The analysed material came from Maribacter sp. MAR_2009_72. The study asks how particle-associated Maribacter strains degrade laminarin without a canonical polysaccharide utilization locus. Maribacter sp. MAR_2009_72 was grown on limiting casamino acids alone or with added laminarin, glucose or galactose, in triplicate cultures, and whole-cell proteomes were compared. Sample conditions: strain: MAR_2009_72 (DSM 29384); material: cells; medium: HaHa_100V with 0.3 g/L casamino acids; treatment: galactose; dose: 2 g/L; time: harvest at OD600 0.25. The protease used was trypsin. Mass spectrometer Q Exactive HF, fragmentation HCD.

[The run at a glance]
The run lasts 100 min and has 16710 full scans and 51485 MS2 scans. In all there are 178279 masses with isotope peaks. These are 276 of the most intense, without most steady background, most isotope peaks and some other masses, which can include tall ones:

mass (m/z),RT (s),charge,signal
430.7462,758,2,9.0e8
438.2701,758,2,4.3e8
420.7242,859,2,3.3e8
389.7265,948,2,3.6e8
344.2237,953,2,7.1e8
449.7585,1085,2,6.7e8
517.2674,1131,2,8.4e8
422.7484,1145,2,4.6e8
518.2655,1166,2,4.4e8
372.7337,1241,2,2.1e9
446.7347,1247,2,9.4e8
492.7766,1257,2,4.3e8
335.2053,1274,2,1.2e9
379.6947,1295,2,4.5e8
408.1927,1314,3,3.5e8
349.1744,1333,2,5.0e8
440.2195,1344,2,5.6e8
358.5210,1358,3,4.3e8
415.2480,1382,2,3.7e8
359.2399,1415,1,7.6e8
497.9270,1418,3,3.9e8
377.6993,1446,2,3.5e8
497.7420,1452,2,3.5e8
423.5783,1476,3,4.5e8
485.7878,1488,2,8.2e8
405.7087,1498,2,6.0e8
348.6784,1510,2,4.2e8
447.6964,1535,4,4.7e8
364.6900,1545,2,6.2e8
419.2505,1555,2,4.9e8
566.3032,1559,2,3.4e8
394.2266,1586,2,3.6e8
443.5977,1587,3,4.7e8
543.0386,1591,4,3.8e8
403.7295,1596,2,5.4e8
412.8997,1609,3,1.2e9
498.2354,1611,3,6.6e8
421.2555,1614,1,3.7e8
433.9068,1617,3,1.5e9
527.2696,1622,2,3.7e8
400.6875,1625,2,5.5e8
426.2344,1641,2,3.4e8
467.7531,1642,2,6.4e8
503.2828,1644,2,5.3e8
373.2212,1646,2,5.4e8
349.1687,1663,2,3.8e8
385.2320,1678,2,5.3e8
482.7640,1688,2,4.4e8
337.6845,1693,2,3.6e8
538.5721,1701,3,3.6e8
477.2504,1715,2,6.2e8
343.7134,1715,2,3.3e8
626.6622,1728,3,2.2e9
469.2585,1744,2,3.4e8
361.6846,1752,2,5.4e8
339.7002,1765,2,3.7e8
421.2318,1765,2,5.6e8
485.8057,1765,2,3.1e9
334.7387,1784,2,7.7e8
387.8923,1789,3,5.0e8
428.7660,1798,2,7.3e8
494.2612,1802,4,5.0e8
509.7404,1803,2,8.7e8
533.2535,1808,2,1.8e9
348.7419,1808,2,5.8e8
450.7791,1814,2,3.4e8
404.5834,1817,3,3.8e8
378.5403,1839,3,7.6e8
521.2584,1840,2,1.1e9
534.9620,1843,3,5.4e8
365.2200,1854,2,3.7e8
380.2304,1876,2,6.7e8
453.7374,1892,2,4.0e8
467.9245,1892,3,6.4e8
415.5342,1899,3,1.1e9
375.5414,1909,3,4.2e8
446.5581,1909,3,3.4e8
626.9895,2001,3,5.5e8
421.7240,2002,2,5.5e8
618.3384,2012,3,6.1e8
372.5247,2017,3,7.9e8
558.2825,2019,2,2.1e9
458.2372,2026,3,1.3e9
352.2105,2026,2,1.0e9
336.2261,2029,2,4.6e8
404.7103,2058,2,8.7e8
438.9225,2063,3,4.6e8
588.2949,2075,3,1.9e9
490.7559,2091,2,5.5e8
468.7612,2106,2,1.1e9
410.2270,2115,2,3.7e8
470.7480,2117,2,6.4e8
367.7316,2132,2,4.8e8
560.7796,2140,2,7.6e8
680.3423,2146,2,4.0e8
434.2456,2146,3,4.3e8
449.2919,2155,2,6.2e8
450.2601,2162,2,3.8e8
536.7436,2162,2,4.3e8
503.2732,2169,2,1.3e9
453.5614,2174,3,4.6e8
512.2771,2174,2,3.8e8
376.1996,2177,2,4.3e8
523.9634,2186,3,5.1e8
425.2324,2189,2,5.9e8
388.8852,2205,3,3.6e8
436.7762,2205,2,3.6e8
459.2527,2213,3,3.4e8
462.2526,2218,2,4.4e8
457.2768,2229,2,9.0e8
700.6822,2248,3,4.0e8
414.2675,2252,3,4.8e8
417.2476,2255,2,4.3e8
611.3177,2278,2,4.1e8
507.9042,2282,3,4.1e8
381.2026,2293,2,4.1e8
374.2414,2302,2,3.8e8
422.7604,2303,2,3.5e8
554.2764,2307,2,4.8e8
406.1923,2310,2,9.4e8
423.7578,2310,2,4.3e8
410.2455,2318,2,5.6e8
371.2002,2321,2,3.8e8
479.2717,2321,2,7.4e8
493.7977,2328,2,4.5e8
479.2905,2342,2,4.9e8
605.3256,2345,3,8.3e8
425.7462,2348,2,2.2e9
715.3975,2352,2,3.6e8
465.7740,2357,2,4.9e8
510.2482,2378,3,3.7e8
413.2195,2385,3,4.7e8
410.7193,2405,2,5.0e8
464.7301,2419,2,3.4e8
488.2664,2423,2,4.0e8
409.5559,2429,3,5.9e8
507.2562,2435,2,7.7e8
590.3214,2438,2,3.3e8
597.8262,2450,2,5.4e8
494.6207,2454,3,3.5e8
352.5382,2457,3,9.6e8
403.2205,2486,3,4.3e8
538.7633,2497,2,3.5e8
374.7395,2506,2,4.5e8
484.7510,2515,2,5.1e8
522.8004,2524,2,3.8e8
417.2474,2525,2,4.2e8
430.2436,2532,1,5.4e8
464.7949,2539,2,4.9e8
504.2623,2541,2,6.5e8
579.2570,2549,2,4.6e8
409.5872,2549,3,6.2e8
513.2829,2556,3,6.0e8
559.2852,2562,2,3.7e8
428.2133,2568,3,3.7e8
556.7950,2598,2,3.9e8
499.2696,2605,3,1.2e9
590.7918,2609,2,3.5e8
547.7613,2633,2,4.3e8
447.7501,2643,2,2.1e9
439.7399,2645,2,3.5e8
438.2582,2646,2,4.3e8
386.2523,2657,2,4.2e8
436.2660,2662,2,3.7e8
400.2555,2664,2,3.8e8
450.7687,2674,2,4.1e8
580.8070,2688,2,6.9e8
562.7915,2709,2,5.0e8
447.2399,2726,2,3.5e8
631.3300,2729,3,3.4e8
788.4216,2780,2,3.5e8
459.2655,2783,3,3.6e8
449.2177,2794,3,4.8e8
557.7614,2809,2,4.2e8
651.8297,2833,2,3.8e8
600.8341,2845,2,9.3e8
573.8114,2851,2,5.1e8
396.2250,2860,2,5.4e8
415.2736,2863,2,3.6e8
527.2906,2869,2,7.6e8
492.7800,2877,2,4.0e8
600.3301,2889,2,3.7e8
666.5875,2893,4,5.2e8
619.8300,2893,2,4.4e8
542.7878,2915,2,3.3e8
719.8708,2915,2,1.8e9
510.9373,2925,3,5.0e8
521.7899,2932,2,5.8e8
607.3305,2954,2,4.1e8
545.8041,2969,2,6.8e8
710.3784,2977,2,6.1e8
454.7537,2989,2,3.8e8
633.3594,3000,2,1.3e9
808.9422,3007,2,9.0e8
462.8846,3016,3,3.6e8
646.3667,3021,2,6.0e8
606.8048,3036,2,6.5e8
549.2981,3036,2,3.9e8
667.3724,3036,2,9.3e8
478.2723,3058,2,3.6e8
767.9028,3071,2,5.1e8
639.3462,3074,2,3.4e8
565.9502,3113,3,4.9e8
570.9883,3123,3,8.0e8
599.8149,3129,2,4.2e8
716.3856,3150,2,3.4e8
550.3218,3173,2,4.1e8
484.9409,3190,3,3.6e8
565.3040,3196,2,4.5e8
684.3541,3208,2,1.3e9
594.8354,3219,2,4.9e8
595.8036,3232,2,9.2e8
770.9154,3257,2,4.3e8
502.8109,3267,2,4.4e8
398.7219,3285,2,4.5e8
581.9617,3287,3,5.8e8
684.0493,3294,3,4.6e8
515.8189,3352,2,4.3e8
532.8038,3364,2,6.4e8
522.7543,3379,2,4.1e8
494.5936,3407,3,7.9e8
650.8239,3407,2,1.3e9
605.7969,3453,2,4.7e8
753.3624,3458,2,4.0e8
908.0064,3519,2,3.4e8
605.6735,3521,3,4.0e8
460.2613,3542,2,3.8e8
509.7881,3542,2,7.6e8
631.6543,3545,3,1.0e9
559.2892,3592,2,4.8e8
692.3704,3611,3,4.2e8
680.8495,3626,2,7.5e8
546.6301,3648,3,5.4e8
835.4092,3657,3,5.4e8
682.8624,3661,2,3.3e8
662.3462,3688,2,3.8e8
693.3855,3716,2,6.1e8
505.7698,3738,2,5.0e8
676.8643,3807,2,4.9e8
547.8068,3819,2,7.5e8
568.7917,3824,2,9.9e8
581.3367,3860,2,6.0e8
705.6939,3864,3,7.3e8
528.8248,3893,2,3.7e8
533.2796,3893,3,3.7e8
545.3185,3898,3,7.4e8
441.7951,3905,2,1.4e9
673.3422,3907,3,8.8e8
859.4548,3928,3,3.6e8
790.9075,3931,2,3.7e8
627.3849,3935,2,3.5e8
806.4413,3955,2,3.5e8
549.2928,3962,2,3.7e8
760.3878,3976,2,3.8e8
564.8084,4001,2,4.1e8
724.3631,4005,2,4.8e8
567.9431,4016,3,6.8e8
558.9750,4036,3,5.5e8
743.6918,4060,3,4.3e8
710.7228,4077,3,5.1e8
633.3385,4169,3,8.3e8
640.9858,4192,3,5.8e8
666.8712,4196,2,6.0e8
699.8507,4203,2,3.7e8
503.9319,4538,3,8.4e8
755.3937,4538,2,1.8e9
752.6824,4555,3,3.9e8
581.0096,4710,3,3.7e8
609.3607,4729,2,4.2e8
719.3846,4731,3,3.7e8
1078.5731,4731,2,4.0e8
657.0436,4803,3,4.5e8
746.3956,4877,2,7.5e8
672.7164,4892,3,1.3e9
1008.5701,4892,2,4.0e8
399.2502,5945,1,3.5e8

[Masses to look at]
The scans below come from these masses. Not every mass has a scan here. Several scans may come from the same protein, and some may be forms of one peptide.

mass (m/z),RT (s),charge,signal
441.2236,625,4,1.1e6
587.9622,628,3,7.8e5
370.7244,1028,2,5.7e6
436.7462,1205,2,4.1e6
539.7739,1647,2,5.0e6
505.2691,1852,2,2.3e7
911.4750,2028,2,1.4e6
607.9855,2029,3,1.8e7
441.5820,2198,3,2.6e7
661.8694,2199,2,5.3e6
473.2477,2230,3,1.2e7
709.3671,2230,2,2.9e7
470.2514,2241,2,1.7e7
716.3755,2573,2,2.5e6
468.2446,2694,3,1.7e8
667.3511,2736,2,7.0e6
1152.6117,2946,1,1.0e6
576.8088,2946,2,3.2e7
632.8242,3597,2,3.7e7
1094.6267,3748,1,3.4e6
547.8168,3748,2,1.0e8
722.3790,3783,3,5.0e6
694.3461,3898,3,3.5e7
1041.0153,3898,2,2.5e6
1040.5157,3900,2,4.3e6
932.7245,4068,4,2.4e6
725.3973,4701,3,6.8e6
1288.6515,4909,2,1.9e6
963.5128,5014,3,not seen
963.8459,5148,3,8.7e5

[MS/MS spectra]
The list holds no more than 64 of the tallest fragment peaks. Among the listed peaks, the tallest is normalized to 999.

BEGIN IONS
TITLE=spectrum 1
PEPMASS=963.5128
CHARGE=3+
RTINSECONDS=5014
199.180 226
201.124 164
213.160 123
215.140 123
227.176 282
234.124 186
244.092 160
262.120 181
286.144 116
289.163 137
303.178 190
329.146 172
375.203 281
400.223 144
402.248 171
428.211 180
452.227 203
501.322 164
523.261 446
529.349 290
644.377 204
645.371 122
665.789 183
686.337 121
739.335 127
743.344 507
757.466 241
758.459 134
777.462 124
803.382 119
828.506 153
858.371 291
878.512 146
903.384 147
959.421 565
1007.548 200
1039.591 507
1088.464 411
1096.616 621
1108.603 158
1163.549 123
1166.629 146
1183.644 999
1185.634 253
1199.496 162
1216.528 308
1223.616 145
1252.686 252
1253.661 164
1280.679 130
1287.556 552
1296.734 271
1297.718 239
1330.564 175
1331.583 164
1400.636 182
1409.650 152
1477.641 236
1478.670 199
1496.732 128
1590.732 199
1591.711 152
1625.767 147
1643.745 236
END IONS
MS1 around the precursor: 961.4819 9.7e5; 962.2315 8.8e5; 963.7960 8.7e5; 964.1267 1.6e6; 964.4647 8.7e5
Shortlist:
#1 LIIPAGTVINATVESGDETETYIVVQR, probable
Peak identities: 199.180 (a2) | 227.176 (b2) | 303.178 (y2) | 402.248 (y3) | 501.322 (y4) | 777.462 (y6) | 878.512 (y7) | 1007.548 (y8) | 1108.603 (y9) | 1496.732 (y13) | 1625.767 (y14)

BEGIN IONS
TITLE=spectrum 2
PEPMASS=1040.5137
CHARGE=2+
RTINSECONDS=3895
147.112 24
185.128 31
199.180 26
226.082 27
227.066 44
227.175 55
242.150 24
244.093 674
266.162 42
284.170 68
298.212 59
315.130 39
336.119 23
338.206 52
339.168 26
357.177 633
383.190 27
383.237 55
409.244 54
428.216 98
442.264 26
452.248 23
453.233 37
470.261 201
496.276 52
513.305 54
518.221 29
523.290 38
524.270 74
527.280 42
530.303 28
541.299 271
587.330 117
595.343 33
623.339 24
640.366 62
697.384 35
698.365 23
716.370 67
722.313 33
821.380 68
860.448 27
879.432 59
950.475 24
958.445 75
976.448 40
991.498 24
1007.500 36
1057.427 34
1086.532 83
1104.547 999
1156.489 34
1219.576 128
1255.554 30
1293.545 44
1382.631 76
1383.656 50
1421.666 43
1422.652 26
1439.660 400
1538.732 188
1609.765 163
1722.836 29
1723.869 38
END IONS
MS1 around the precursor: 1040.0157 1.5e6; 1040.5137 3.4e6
Shortlist:
#1 DQLLAVGYDPGAYEGFVHK with an M+1 precursor, confident
Peak identities: 147.112 (y1) | 185.128 (int. LA) | 199.180 (int. LL-28) | 226.082 (b2-18) | 227.066 (b2-17) | 227.175 (int. LL) | 242.150 (int. QL) | 244.093 (b2) | 266.162 (y2-18) | 284.170 (y2) | 298.212 (int. LLA) | 336.119 (int. GYD) | 339.168 (b3-18) | 357.177 (b3) | 383.237 (y3) | 442.264 (a4) | 452.248 (b4-18) | 453.233 (b4-17) | 470.261 (b4) | 513.305 (a5) | 518.221 (int. PGAYE) | 523.290 (b5-18) | 524.270 (b5-17) | 530.303 (y4) | 541.299 (b5) | 587.330 (y5) | 623.339 (b6-17) | 640.366 (b6) | 697.384 (b7) | 698.365 (y6-18) | 716.370 (y6) | 860.448 (b8) | 879.432 (y7) | 950.475 (y8) | 958.445 (b9-17) | 1007.500 (y9) | 1086.532 (y10-18) | 1104.547 (y10) | 1219.576 (y11) | 1382.631 (y12) | 1421.666 (y13-18) | 1422.652 (y13-17) | 1439.660 (y13) | 1538.732 (y14) | 1609.765 (y15) | 1722.836 (y16)

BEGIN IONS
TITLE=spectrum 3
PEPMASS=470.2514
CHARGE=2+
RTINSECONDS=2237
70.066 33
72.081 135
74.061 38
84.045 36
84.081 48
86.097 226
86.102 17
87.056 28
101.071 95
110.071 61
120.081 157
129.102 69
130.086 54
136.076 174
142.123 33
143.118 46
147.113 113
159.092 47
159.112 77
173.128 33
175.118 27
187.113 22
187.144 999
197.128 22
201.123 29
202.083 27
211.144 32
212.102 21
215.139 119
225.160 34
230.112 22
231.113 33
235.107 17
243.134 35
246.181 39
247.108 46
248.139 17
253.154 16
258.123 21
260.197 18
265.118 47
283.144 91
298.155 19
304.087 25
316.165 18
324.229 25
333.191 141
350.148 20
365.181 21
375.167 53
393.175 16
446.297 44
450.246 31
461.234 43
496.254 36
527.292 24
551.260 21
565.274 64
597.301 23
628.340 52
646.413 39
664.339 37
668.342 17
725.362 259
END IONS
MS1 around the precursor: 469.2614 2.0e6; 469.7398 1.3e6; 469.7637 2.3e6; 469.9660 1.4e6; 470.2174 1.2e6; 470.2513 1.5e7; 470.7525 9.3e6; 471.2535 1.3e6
Shortlist:
#1 TIGATYWK, confident
From: Hemolysin, contains CBS domains (SAMN05192540_1293, A0A1H4LFH4, Maribacter dokdonensis)
Peak identities: 74.061 (a1) | 84.081 (immonium K-17) | 86.097 (immonium L/I) | 129.102 (y1-18) | 130.086 (y1-17) | 136.076 (immonium Y) | 147.113 (y1) | 159.092 (immonium W) | 187.144 (a2) | 197.128 (b2-18) | 212.102 (int. GAT-18) | 215.139 (b2) | 230.112 (int. GAT) | 247.108 (int. TY-18) | 265.118 (int. TY) | 316.165 (y2-17) | 333.191 (y2) | 350.148 (int. YW) | 393.175 (int. GATY) | 496.254 (y3) | 597.301 (y4) | 668.342 (y5) | 725.362 (y6)

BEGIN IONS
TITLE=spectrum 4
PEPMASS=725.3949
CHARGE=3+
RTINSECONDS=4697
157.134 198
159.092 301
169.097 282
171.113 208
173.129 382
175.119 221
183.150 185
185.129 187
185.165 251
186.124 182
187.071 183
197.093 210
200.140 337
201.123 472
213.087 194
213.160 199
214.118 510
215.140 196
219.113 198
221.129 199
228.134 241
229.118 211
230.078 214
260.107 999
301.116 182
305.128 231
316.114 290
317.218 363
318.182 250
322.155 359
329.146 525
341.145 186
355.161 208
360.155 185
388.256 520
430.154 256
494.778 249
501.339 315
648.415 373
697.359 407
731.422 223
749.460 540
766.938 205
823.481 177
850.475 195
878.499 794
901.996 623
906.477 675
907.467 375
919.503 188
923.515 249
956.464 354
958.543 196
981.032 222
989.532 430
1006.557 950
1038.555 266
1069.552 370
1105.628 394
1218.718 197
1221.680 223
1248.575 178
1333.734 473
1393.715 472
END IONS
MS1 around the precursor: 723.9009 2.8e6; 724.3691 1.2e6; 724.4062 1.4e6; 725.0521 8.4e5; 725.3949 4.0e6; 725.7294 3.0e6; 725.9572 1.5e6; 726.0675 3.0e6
Shortlist:
#1 VNDAEIAKDLVQETFIAGLK, confident
Peak identities: 157.134 (int. IA-28) | 171.113 (int. GL) | 185.129 (int. IA) | 185.165 (int. LV-28) | 186.124 (a2) | 187.071 (int. DA) | 197.093 (b2-17) | 200.140 (int. AK) | 201.123 (int. DL-28) | 213.160 (int. LV) | 214.118 (b2) | 228.134 (int. VQ) | 229.118 (int. DL) | 230.078 (int. ND) | 301.116 (int. NDA) | 316.114 (int. DAE) | 317.218 (y3) | 329.146 (b3) | 388.256 (y4) | 430.154 (int. NDAE) | 494.778 (y9-18^2) | 501.339 (y5) | 648.415 (y6) | 731.422 (y13^2) | 749.460 (y7) | 766.938 (y14^2) | 823.481 (y15^2) | 878.499 (y8) | 923.515 (y17^2) | 956.464 (b9) | 981.032 (y18^2) | 989.532 (y9-17) | 1006.557 (y9) | 1069.552 (b10) | 1105.628 (y10) | 1218.718 (y11) | 1333.734 (y12)

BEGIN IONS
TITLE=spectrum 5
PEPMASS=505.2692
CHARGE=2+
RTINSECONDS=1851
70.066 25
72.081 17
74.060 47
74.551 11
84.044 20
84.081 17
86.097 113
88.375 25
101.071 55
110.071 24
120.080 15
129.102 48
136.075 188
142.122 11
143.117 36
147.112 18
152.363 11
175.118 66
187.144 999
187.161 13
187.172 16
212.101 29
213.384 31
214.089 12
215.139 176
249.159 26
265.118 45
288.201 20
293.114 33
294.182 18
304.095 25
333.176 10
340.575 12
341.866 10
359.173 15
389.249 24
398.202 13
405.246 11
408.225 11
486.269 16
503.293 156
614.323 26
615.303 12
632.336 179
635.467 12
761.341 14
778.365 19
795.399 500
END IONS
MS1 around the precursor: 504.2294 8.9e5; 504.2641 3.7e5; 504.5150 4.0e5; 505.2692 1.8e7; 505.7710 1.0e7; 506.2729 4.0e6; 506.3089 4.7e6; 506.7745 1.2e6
Shortlist:
#1 TLYENTIR, confident
Peak identities: 74.060 (a1) | 84.044 (immonium E-18) | 86.097 (immonium L/I) | 136.075 (immonium Y) | 175.118 (y1) | 187.144 (a2) | 215.139 (b2) | 265.118 (int. YE-28) | 288.201 (y2) | 293.114 (int. YE) | 389.249 (y3) | 398.202 (y6^2) | 486.269 (y4-17) | 503.293 (y4) | 614.323 (y5-18) | 615.303 (y5-17) | 632.336 (y5) | 778.365 (y6-17) | 795.399 (y6)

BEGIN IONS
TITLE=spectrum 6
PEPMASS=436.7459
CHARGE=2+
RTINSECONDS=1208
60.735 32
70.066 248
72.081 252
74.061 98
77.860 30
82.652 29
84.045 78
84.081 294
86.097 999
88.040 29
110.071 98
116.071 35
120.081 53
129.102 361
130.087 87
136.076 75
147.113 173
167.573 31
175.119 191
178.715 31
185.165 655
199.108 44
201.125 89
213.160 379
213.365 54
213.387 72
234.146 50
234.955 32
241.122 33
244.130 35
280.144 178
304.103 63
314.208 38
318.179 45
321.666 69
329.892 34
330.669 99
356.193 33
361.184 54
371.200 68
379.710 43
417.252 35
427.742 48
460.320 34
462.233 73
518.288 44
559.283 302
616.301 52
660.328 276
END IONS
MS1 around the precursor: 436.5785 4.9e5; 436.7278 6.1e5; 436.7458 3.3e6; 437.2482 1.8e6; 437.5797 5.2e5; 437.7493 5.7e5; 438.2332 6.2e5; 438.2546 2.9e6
Shortlist:
#1 IVTPTGER, confident
Peak identities: 70.066 (immonium P) | 72.081 (immonium V) | 74.061 (immonium T) | 84.045 (immonium E-18) | 86.097 (immonium L/I) | 175.119 (y1) | 185.165 (a2) | 199.108 (int. TP) | 201.125 (int. VT) | 213.160 (b2) | 280.144 (y5^2) | 314.208 (b3) | 321.666 (y6-18^2) | 330.669 (y6^2) | 361.184 (y3) | 371.200 (y7-18^2) | 427.742 (precursor-18^2) | 462.233 (y4) | 559.283 (y5) | 660.328 (y6)

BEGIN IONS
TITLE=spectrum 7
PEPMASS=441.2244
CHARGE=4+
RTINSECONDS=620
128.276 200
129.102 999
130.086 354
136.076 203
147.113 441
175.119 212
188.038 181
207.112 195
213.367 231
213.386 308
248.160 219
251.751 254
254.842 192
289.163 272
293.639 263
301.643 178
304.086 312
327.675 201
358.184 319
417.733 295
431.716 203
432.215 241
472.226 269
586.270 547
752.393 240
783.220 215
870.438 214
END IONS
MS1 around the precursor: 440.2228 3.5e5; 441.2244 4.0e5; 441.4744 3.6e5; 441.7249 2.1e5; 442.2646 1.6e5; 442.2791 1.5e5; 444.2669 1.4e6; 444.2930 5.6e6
Shortlist:
#1 RSGGNNAEAATEVKETK, probable
Peak identities: 129.102 (y1-18) | 130.086 (y1-17) | 147.113 (y1) | 248.160 (y2) | 293.639 (b6^2) | 358.184 (b4) | 417.733 (y7^2) | 472.226 (b5) | 586.270 (b6)

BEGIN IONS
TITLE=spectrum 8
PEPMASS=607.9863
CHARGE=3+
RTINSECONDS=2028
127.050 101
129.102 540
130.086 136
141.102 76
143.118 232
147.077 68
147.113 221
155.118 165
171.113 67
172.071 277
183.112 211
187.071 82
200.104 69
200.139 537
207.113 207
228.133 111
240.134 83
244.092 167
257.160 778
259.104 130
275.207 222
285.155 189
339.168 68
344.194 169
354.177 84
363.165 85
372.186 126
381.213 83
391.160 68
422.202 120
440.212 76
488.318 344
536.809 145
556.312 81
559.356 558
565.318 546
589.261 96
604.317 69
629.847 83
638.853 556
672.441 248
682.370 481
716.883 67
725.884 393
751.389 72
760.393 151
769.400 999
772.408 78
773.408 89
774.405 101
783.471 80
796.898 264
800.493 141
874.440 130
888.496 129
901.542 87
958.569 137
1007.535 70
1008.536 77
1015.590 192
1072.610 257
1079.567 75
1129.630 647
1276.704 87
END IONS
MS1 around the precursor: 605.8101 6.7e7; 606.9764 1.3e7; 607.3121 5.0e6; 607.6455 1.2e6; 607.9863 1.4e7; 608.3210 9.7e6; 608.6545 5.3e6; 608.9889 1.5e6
Shortlist:
#1 GGGLSSSFGGGGTQIAGGVKK, confident
Peak identities: 129.102 (y1-18) | 130.086 (y1-17) | 143.118 (int. GL-28) | 147.113 (y1) | 171.113 (int. GL) | 172.071 (b3) | 228.133 (int. GGL) | 257.160 (a4) | 275.207 (y2) | 285.155 (b4) | 344.194 (a5) | 354.177 (b5-18) | 372.186 (b5) | 488.318 (y5) | 536.809 (y12^2) | 556.312 (y13-18^2) | 559.356 (y6) | 565.318 (y13^2) | 629.847 (y14-18^2) | 638.853 (y14^2) | 672.441 (y7) | 682.370 (y15^2) | 716.883 (y16-18^2) | 725.884 (y16^2) | 760.393 (y17-18^2) | 769.400 (y17^2) | 783.471 (y8-17) | 800.493 (y8) | 901.542 (y9) | 958.569 (y10) | 1015.590 (y11) | 1072.610 (y12) | 1129.630 (y13) | 1276.704 (y14)

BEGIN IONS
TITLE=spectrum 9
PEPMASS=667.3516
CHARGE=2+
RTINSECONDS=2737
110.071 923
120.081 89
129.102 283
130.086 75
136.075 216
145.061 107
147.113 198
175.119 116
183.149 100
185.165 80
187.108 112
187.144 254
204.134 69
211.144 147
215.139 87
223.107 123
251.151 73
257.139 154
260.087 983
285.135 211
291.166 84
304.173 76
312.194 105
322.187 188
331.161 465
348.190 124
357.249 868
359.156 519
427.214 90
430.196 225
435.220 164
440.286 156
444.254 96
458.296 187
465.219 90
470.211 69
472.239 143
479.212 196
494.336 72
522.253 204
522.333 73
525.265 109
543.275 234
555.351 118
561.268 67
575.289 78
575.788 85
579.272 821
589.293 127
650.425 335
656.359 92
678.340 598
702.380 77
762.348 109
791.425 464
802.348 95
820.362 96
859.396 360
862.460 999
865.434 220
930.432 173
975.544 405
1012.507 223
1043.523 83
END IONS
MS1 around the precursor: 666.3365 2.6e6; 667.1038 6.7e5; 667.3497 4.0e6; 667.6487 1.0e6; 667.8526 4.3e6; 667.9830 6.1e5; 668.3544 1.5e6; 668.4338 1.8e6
Shortlist:
#1 SGDVIALVGSSGSGK, confident
From: ATP-binding cassette, subfamily B, MsbA (SAMN05192545_3819, A0ABY0UZV9, Maribacter dokdonensis)
Peak identities: 129.102 (y1-18) | 130.086 (y1-17) | 145.061 (b2) | 147.113 (y1) | 187.108 (y2-17) | 204.134 (y2) | 260.087 (b3) | 291.166 (y3) | 331.161 (y4-17) | 348.190 (y4) | 359.156 (b4) | 435.220 (y5) | 472.239 (b5) | 522.253 (y6) | 525.265 (b6-18) | 543.275 (b6) | 561.268 (y7-18) | 579.272 (y7) | 656.359 (b7) | 678.340 (y8) | 791.425 (y9) | 862.460 (y10) | 975.544 (y11)

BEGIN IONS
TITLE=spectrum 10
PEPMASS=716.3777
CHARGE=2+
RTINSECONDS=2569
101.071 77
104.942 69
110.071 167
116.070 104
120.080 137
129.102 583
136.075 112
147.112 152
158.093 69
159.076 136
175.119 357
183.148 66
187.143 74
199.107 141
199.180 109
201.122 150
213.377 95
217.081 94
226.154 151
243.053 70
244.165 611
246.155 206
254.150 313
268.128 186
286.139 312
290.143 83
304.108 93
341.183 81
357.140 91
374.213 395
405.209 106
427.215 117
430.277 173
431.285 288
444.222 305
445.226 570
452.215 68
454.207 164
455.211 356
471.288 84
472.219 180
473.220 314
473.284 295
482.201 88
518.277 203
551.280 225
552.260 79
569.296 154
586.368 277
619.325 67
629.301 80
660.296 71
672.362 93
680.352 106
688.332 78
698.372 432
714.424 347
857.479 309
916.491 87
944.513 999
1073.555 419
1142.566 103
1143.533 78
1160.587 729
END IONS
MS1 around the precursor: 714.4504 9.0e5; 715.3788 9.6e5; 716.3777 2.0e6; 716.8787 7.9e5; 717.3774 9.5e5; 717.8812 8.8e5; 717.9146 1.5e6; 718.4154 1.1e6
Shortlist:
#1 GTISESE[Methyl]QLVQAR, probable
Peak identities: 101.071 (immonium Q) | 158.093 (y1-17) | 159.076 (b2) | 175.119 (y1) | 201.122 (int. IS) | 217.081 (int. SE) | 244.165 (a3) | 246.155 (y2) | 254.150 (b3-18) | 341.183 (b4-18) | 374.213 (y3) | 473.284 (y4) | 586.368 (y5) | 714.424 (y6) | 857.479 (y7) | 944.513 (y8) | 1073.555 (y9) | 1160.587 (y10)

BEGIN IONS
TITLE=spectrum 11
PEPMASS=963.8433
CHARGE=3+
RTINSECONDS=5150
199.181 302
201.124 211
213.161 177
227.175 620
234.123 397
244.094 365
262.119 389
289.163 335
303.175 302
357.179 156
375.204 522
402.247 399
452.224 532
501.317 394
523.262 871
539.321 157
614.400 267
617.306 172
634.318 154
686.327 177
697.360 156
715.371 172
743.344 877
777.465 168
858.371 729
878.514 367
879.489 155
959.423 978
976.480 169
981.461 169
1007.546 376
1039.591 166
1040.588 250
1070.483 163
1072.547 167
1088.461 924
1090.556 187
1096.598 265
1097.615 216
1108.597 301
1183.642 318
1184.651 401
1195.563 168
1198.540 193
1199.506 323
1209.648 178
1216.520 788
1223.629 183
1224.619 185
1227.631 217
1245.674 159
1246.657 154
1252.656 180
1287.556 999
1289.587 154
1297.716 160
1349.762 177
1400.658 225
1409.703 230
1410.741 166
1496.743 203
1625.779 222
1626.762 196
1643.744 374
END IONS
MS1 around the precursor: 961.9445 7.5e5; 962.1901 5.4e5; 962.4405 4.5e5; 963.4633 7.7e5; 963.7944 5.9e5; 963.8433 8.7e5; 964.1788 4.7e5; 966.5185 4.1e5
Relative to scan 1, this peptide measures about 0.99 Da heavier. Recurring here: that scan's y3, y4, y6, y7, y8, y9, y13 and y14.
Shortlist:
#1 LIIPAGTVIN[Deamidated]ATVESGDETETYIVVQR, possible
#2 LIIPAGTVINATVESGDETETYIVVQR with an M+1 precursor, unlikely
Either deamidation, or the instrument picked a heavier isotope.
Peak identities (best match): 199.181 (a2) | 227.175 (b2) | 303.175 (y2) | 402.247 (y3) | 501.317 (y4) | 539.321 (int. PAGTVI) | 614.400 (y5) | 777.465 (y6) | 878.514 (y7) | 1007.546 (y8) | 1108.597 (y9) | 1409.703 (y12) | 1496.743 (y13) | 1625.779 (y14)

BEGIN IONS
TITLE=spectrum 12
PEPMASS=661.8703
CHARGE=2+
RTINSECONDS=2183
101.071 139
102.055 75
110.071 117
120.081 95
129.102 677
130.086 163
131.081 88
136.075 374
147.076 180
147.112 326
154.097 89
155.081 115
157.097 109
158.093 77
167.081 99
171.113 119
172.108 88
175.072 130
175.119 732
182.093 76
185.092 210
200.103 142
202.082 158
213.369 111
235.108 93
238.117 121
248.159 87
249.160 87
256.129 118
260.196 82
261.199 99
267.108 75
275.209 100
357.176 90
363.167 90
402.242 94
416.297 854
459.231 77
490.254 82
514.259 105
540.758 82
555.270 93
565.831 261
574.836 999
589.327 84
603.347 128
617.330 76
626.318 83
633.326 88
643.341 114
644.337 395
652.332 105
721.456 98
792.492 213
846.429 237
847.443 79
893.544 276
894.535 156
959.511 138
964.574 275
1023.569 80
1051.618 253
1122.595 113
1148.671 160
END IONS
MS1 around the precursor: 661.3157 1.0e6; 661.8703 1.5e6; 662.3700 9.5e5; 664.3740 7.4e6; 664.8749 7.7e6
Shortlist:
#1 SSPSATALSFVKK, confident
Peak identities: 120.081 (immonium F) | 129.102 (y1-18) | 130.086 (y1-17) | 147.076 (a2) | 147.112 (y1) | 175.072 (b2) | 238.117 (int. PSA-18) | 256.129 (int. PSA) | 275.209 (y2) | 357.176 (int. PSAT) | 565.831 (y11-18^2) | 574.836 (y11^2) | 721.456 (y6) | 792.492 (y7) | 893.544 (y8) | 964.574 (y9) | 1051.618 (y10) | 1148.671 (y11)

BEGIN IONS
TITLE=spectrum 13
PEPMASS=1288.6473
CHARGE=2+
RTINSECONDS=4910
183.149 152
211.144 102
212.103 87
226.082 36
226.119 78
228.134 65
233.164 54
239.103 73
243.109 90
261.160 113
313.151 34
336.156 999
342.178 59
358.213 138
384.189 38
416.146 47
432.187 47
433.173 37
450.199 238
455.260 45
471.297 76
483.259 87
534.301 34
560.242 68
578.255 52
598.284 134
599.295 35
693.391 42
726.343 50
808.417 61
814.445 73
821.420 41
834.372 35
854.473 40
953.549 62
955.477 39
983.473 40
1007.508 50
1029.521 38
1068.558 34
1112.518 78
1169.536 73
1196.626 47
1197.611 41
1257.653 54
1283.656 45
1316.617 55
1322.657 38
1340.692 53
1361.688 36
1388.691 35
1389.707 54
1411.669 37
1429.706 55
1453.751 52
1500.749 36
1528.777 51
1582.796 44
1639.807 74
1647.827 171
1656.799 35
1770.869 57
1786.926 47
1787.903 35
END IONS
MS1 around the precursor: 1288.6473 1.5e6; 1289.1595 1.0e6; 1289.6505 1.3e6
Shortlist:
#1 LFPIPQSAVDGASGIEGFLVQNPGY, probable
Peak identities: 183.149 (int. PI-28) | 211.144 (int. PI) | 212.103 (int. NP) | 226.119 (int. PQ) | 228.134 (int. VQ) | 233.164 (a2) | 239.103 (y2) | 243.109 (int. QN) | 261.160 (b2) | 313.151 (int. PQS) | 336.156 (y3) | 342.178 (int. VQN) | 358.213 (b3) | 384.189 (int. PQSA) | 432.187 (y4-18) | 433.173 (y4-17) | 450.199 (y4) | 455.260 (int. LVQN) | 471.297 (b4) | 483.259 (int. PQSAV) | 578.255 (y5) | 598.284 (int. PQSAVD) | 854.473 (b8) | 953.549 (b9) | 1068.558 (b10) | 1196.626 (b12) | 1283.656 (b13) | 1322.657 (b14-18) | 1340.692 (b14) | 1453.751 (b15) | 1582.796 (b16) | 1639.807 (b17) | 1786.926 (b18)

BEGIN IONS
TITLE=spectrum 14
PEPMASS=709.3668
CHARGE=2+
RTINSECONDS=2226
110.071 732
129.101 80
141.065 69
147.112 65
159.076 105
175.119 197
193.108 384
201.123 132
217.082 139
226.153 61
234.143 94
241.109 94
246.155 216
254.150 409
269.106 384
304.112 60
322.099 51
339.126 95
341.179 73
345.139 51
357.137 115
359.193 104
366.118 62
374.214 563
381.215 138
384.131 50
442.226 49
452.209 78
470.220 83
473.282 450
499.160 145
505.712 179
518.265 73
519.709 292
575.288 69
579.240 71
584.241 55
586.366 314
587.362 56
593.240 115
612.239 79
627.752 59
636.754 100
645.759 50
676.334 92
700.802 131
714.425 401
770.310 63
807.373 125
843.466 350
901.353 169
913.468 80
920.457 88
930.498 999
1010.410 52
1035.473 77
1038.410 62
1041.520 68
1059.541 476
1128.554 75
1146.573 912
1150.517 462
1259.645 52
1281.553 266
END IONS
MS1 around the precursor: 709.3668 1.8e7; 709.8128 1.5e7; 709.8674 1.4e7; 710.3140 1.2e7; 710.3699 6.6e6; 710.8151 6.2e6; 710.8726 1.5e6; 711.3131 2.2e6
Relative to scan 10, this peptide measures about 14.02 Da lighter. Shared peaks include scan 10's b2, y1, y2, y3, y4, y5 and y6. Moved by the same mass: scan 10's y7 to 843.466, y8 to 930.498, y9 to 1059.541, y10 to 1146.573.
Shortlist:
#1 GTISESEQLVQAR, confident
Peak identities: 141.065 (b2-18) | 159.076 (b2) | 175.119 (y1) | 201.123 (int. IS) | 217.082 (int. SE) | 246.155 (y2) | 254.150 (b3-18) | 304.112 (int. SES) | 341.179 (b4-18) | 345.139 (int. SEQ) | 359.193 (b4) | 374.214 (y3) | 470.220 (b5-18) | 473.282 (y4) | 586.366 (y5) | 714.425 (y6) | 843.466 (y7) | 913.468 (y8-17) | 930.498 (y8) | 1059.541 (y9) | 1128.554 (y10-18) | 1146.573 (y10)

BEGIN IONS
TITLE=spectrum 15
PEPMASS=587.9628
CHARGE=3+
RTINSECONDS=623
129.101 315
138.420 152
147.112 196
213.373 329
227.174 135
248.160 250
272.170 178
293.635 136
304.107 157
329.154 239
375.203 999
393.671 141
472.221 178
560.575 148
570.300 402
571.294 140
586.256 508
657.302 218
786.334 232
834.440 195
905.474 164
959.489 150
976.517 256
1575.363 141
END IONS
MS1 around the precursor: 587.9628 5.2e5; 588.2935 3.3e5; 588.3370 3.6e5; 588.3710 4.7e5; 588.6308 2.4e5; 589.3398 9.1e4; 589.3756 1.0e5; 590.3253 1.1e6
Same neutral mass as scan 7, at another charge and at about the same time. Shared peaks include that scan's b5, b6, b6^2, y1 and y2.
Shortlist:
#1 RSGGNNAEAATEVKETK, probable
Peak identities: 129.101 (y1-18) | 147.112 (y1) | 248.160 (y2) | 293.635 (b6^2) | 329.154 (b7^2) | 393.671 (b8^2) | 472.221 (b5) | 586.256 (b6) | 657.302 (b7) | 786.334 (b8) | 834.440 (y7) | 905.474 (y8) | 959.489 (y9-17) | 976.517 (y9)

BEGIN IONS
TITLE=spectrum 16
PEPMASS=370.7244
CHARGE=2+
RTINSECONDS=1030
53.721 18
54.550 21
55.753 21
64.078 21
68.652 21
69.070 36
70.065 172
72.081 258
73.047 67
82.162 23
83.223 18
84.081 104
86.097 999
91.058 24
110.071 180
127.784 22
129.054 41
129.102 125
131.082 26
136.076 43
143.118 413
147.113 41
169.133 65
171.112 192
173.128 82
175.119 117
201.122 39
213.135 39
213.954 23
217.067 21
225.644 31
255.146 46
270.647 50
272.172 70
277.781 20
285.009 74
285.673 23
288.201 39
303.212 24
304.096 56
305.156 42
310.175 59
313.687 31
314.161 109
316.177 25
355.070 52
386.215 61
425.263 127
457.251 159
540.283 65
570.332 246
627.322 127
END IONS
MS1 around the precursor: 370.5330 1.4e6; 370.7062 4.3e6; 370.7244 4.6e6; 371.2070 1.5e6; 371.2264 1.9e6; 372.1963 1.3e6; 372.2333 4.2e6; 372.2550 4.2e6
Shortlist:
#1 AVLANPR, confident
From: ATP-binding cassette, subfamily B, MsbA (SAMN05192545_3819, A0ABY0UZV9, Maribacter dokdonensis)
Peak identities: 70.065 (immonium P) | 72.081 (immonium V) | 86.097 (immonium L/I) | 143.118 (a2) | 171.112 (b2) | 175.119 (y1) | 255.146 (y2-17) | 272.172 (y2) | 285.673 (y5^2) | 386.215 (y3) | 457.251 (y4) | 570.332 (y5)

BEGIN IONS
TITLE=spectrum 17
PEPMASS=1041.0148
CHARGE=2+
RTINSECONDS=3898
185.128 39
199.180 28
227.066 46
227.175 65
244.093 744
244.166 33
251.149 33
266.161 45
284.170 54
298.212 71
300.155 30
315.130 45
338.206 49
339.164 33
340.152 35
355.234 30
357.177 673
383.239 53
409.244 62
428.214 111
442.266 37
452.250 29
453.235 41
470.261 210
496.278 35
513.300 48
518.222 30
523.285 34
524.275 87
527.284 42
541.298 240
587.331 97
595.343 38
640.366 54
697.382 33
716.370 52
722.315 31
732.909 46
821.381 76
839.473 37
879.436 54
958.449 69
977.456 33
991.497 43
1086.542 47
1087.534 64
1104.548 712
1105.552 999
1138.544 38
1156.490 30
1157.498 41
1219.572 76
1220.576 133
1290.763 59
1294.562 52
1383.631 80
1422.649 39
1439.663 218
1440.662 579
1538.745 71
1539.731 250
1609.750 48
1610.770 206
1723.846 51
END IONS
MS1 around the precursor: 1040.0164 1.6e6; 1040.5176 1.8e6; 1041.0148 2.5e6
Shortlist:
#1 DQLLAVGYDPGAYEGFVHK with an M+2 precursor, confident
Peak identities: 185.128 (int. LA) | 199.180 (int. LL-28) | 227.066 (b2-17) | 227.175 (int. LL) | 244.093 (b2) | 266.161 (y2-18) | 284.170 (y2) | 298.212 (int. LLA) | 339.164 (b3-18) | 340.152 (b3-17) | 355.234 (int. QLL) | 357.177 (b3) | 383.239 (y3) | 442.266 (a4) | 452.250 (b4-18) | 453.235 (b4-17) | 470.261 (b4) | 513.300 (a5) | 518.222 (int. PGAYE) | 523.285 (b5-18) | 524.275 (b5-17) | 541.298 (b5) | 587.331 (y5) | 640.366 (b6) | 697.382 (b7) | 716.370 (y6) | 879.436 (y7) | 958.449 (b9-17) | 1086.542 (y10-18) | 1087.534 (y10-17) | 1104.548 (y10) | 1105.552 (y10 iso1) | 1219.572 (y11) | 1220.576 (y11 iso1) | 1422.649 (y13-17) | 1439.663 (y13) | 1440.662 (y13 iso1) | 1538.745 (y14) | 1609.750 (y15)

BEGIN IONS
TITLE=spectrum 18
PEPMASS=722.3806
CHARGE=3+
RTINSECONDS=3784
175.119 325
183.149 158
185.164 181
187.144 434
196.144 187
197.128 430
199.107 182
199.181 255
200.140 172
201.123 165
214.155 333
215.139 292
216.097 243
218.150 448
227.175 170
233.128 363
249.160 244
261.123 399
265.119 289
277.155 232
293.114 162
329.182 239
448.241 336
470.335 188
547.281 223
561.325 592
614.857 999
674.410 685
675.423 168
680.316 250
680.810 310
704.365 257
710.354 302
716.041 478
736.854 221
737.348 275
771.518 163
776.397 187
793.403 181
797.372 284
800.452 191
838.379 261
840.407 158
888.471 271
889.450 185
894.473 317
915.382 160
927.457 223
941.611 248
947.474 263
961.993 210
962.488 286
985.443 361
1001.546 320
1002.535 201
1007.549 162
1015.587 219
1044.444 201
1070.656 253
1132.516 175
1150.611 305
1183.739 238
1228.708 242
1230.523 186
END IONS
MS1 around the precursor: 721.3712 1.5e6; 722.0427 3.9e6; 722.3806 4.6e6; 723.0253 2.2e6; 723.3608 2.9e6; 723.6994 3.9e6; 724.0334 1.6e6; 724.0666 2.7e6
Shortlist:
#1 QLNNDRNFFNNLILTEAK with an M+1 precursor, probable
Peak identities: 200.140 (y2-18) | 201.123 (y2-17) | 214.155 (a2) | 218.150 (y2) | 329.182 (y3-18) | 448.241 (y4) | 561.325 (y5) | 674.410 (y6) | 680.316 (b11-18^2) | 680.810 (b11-17^2) | 716.041 (precursor-18^3) | 736.854 (b12-18^2) | 737.348 (b12-17^2) | 793.403 (b13-18^2) | 838.379 (b7-17) | 961.993 (y16^2) | 962.488 (y16^2 iso1) | 985.443 (b8-17) | 1015.587 (y9) | 1132.516 (b9-17)

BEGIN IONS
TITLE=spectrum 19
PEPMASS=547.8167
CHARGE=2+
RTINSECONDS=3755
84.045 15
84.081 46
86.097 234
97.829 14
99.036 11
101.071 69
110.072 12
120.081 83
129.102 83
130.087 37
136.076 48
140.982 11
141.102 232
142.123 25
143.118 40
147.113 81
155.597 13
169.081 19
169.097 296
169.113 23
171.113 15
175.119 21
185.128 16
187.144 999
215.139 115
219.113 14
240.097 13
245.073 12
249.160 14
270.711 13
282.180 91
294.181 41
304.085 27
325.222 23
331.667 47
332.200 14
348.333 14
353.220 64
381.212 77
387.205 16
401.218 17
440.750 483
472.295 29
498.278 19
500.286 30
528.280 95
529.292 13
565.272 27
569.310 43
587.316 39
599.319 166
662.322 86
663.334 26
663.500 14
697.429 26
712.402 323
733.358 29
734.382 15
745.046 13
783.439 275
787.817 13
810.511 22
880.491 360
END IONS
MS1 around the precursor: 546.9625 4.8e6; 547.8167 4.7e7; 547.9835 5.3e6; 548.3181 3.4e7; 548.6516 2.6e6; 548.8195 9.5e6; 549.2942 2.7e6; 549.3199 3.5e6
Shortlist:
#1 TIPALAFSFK, confident
Peak identities: 84.081 (immonium K-17) | 86.097 (immonium L/I) | 120.081 (immonium F) | 129.102 (y1-18) | 130.087 (y1-17) | 141.102 (int. PA-28) | 147.113 (y1) | 169.097 (int. PA) | 185.128 (int. AL) | 187.144 (a2) | 215.139 (b2) | 219.113 (int. AF) | 282.180 (int. IPA) | 294.181 (y2) | 353.220 (int. PALA) | 381.212 (y3) | 440.750 (y8^2) | 500.286 (int. PALAF) | 528.280 (y4) | 587.316 (int. PALAFS) | 599.319 (y5) | 712.402 (y6) | 783.439 (y7) | 880.491 (y8)

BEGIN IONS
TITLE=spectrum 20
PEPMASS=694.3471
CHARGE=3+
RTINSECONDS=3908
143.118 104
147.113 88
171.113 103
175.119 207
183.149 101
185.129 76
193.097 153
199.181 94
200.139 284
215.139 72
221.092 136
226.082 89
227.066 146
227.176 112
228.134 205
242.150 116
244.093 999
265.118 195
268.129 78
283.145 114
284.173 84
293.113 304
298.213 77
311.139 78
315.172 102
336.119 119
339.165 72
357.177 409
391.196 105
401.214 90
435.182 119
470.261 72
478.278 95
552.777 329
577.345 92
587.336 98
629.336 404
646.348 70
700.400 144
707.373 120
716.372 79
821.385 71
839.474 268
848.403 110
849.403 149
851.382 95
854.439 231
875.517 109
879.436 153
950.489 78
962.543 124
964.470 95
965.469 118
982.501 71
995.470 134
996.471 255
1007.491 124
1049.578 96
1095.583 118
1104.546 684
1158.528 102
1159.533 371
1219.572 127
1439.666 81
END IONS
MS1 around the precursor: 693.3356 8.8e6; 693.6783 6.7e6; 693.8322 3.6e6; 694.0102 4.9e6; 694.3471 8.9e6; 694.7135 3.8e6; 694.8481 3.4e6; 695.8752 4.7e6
Shortlist:
#1 DQLLAVGYDPGAYEGFVHK with an M+2 precursor, confident
Peak identities: 147.113 (y1) | 226.082 (b2-18) | 227.066 (b2-17) | 228.134 (int. AVG) | 244.093 (b2) | 284.173 (y2) | 298.213 (int. LLA) | 336.119 (int. GYD) | 339.165 (b3-18) | 357.177 (b3) | 391.196 (int. AVGY) | 470.261 (b4) | 552.777 (y10^2) | 587.336 (y5) | 716.372 (y6) | 879.436 (y7) | 982.501 (y18^2) | 1007.491 (y9) | 1104.546 (y10) | 1219.572 (y11) | 1439.666 (y13)

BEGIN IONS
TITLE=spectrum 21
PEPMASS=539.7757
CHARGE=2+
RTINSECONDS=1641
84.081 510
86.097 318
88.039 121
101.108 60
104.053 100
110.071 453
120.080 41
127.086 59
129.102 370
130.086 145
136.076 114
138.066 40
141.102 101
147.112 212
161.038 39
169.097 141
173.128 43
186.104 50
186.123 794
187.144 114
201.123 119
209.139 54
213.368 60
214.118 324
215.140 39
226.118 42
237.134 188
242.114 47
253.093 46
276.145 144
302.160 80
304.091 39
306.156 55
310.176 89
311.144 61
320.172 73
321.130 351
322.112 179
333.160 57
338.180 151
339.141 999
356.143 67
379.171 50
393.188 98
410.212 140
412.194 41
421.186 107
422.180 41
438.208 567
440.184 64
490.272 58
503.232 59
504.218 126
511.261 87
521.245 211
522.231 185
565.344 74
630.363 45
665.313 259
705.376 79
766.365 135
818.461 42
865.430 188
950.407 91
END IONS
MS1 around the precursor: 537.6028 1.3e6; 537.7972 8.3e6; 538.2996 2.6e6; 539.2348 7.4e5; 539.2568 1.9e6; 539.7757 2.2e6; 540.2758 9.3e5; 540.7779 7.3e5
Shortlist:
#1 NVVTPEEYK, confident
Peak identities: 84.081 (immonium K-17) | 101.108 (immonium K) | 129.102 (y1-18) | 130.086 (y1-17) | 136.076 (immonium Y) | 147.112 (y1) | 186.123 (a2) | 214.118 (b2) | 310.176 (y2) | 333.160 (y5^2) | 356.143 (int. PEE) | 665.313 (y5) | 766.365 (y6) | 865.430 (y7)

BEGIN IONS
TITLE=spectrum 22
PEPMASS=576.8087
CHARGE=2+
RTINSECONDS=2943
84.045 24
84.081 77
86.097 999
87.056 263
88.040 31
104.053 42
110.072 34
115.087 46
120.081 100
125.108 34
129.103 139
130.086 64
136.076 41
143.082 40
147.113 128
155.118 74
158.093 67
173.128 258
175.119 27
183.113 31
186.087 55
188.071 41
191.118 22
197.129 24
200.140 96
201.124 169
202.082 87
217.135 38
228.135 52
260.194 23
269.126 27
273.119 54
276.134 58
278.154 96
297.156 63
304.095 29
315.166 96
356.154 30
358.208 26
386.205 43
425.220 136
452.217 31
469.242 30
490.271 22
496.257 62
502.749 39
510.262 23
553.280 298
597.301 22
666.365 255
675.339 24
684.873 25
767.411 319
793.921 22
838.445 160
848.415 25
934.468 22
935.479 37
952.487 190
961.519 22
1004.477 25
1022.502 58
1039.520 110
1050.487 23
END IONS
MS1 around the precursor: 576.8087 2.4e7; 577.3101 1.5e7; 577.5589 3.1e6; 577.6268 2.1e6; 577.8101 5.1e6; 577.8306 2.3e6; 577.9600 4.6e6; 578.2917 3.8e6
Shortlist:
#1 LSNATLGAFMK, confident
Peak identities: 84.081 (immonium K-17) | 86.097 (immonium L/I) | 87.056 (immonium N) | 104.053 (immonium M) | 120.081 (immonium F) | 129.103 (y1-18) | 130.086 (y1-17) | 147.113 (y1) | 158.093 (int. NA-28) | 173.128 (a2) | 183.113 (b2-18) | 186.087 (int. NA) | 201.124 (b2) | 202.082 (int. SN) | 273.119 (int. SNA) | 276.134 (int. GAF) | 278.154 (y2) | 297.156 (b3-18) | 315.166 (b3) | 358.208 (a4) | 386.205 (b4) | 425.220 (y3) | 469.242 (b5-18) | 496.257 (y4) | 553.280 (y5) | 666.365 (y6) | 767.411 (y7) | 838.445 (y8) | 934.468 (y9-18) | 935.479 (y9-17) | 952.487 (y9) | 1022.502 (y10-17) | 1039.520 (y10)

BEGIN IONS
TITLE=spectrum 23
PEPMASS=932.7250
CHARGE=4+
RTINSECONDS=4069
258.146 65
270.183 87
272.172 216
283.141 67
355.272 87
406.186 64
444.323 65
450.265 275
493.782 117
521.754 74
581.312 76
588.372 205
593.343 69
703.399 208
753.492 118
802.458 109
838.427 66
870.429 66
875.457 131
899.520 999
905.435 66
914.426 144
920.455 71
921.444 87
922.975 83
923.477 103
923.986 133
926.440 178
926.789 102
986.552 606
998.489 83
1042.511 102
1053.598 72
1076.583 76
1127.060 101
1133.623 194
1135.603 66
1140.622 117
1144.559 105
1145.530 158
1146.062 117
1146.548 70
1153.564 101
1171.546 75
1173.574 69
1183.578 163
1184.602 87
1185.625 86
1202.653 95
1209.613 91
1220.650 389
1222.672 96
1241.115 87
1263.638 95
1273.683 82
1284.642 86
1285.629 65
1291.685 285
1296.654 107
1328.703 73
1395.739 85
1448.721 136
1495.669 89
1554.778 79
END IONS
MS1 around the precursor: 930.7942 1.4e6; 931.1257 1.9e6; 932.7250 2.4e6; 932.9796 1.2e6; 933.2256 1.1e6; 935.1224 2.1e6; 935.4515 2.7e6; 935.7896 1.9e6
Shortlist:
#1 VLGIKEINEGSSTGTNNFSSGETIASFSPVDGSLIAK with an M+1 precursor, likely
Peak identities: 258.146 (int. KE) | 270.183 (b3) | 444.323 (y4) | 450.265 (y9^2) | 493.782 (y10^2) | 588.372 (y6) | 703.399 (y7) | 753.492 (b7) | 802.458 (y8) | 899.520 (y9) | 986.552 (y10) | 998.489 (y20-17^2) | 1053.598 (b10) | 1133.623 (y11) | 1140.622 (b11) | 1153.564 (b23-17^2) | 1202.653 (y12-18) | 1209.613 (b24-18^2) | 1220.650 (y12) | 1273.683 (y13-18) | 1285.629 (y26-17^2) | 1291.685 (y13) | 1328.703 (b13)

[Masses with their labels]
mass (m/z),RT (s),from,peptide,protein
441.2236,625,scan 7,RSGGNNAEAATEVKETK,-
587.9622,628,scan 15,RSGGNNAEAATEVKETK,-
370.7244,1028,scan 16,AVLANPR,"ATP-binding cassette, subfamily B, MsbA (A0ABY0UZV9)"
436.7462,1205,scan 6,IVTPTGER,-
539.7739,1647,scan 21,NVVTPEEYK,-
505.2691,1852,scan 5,TLYENTIR,-
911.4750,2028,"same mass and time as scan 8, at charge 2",GGGLSSSFGGGGTQIAGGVKK,-
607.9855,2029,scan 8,GGGLSSSFGGGGTQIAGGVKK,-
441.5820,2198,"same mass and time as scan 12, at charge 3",SSPSATALSFVKK,-
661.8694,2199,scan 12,SSPSATALSFVKK,-
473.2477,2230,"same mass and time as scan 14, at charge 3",GTISESEQLVQAR,-
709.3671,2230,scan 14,GTISESEQLVQAR,-
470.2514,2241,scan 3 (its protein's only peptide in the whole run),TIGATYWK,"Hemolysin, contains CBS domains (A0A1H4LFH4) (rests on one peptide)"
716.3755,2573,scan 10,GTISESE[Methyl]QLVQAR,-
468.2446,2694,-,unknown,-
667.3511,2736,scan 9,SGDVIALVGSSGSGK,"ATP-binding cassette, subfamily B, MsbA (A0ABY0UZV9)"
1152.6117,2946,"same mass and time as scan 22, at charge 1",LSNATLGAFMK,-
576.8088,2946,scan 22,LSNATLGAFMK,-
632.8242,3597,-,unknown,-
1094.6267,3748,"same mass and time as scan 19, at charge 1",TIPALAFSFK,-
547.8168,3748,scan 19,TIPALAFSFK,-
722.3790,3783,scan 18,QLNNDRNFFNNLILTEAK with an M+1 precursor,-
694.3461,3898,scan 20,DQLLAVGYDPGAYEGFVHK with an M+2 precursor,-
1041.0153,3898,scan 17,DQLLAVGYDPGAYEGFVHK with an M+2 precursor,-
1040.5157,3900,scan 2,DQLLAVGYDPGAYEGFVHK with an M+1 precursor,-
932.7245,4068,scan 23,VLGIKEINEGSSTGTNNFSSGETIASFSPVDGSLIAK with an M+1 precursor (uncertain),-
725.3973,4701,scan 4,VNDAEIAKDLVQETFIAGLK,-
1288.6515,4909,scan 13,LFPIPQSAVDGASGIEGFLVQNPGY,-
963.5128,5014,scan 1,LIIPAGTVINATVESGDETETYIVVQR,-
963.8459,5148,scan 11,LIIPAGTVIN[Deamidated]ATVESGDETETYIVVQR (uncertain),-

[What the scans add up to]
- Scans 9 and 16: 2 peptides of ATP-binding cassette, subfamily B, MsbA (SAMN05192545_3819, A0ABY0UZV9, Maribacter dokdonensis). These scans cover residues 366-380 and 491-497 of its 579 residues.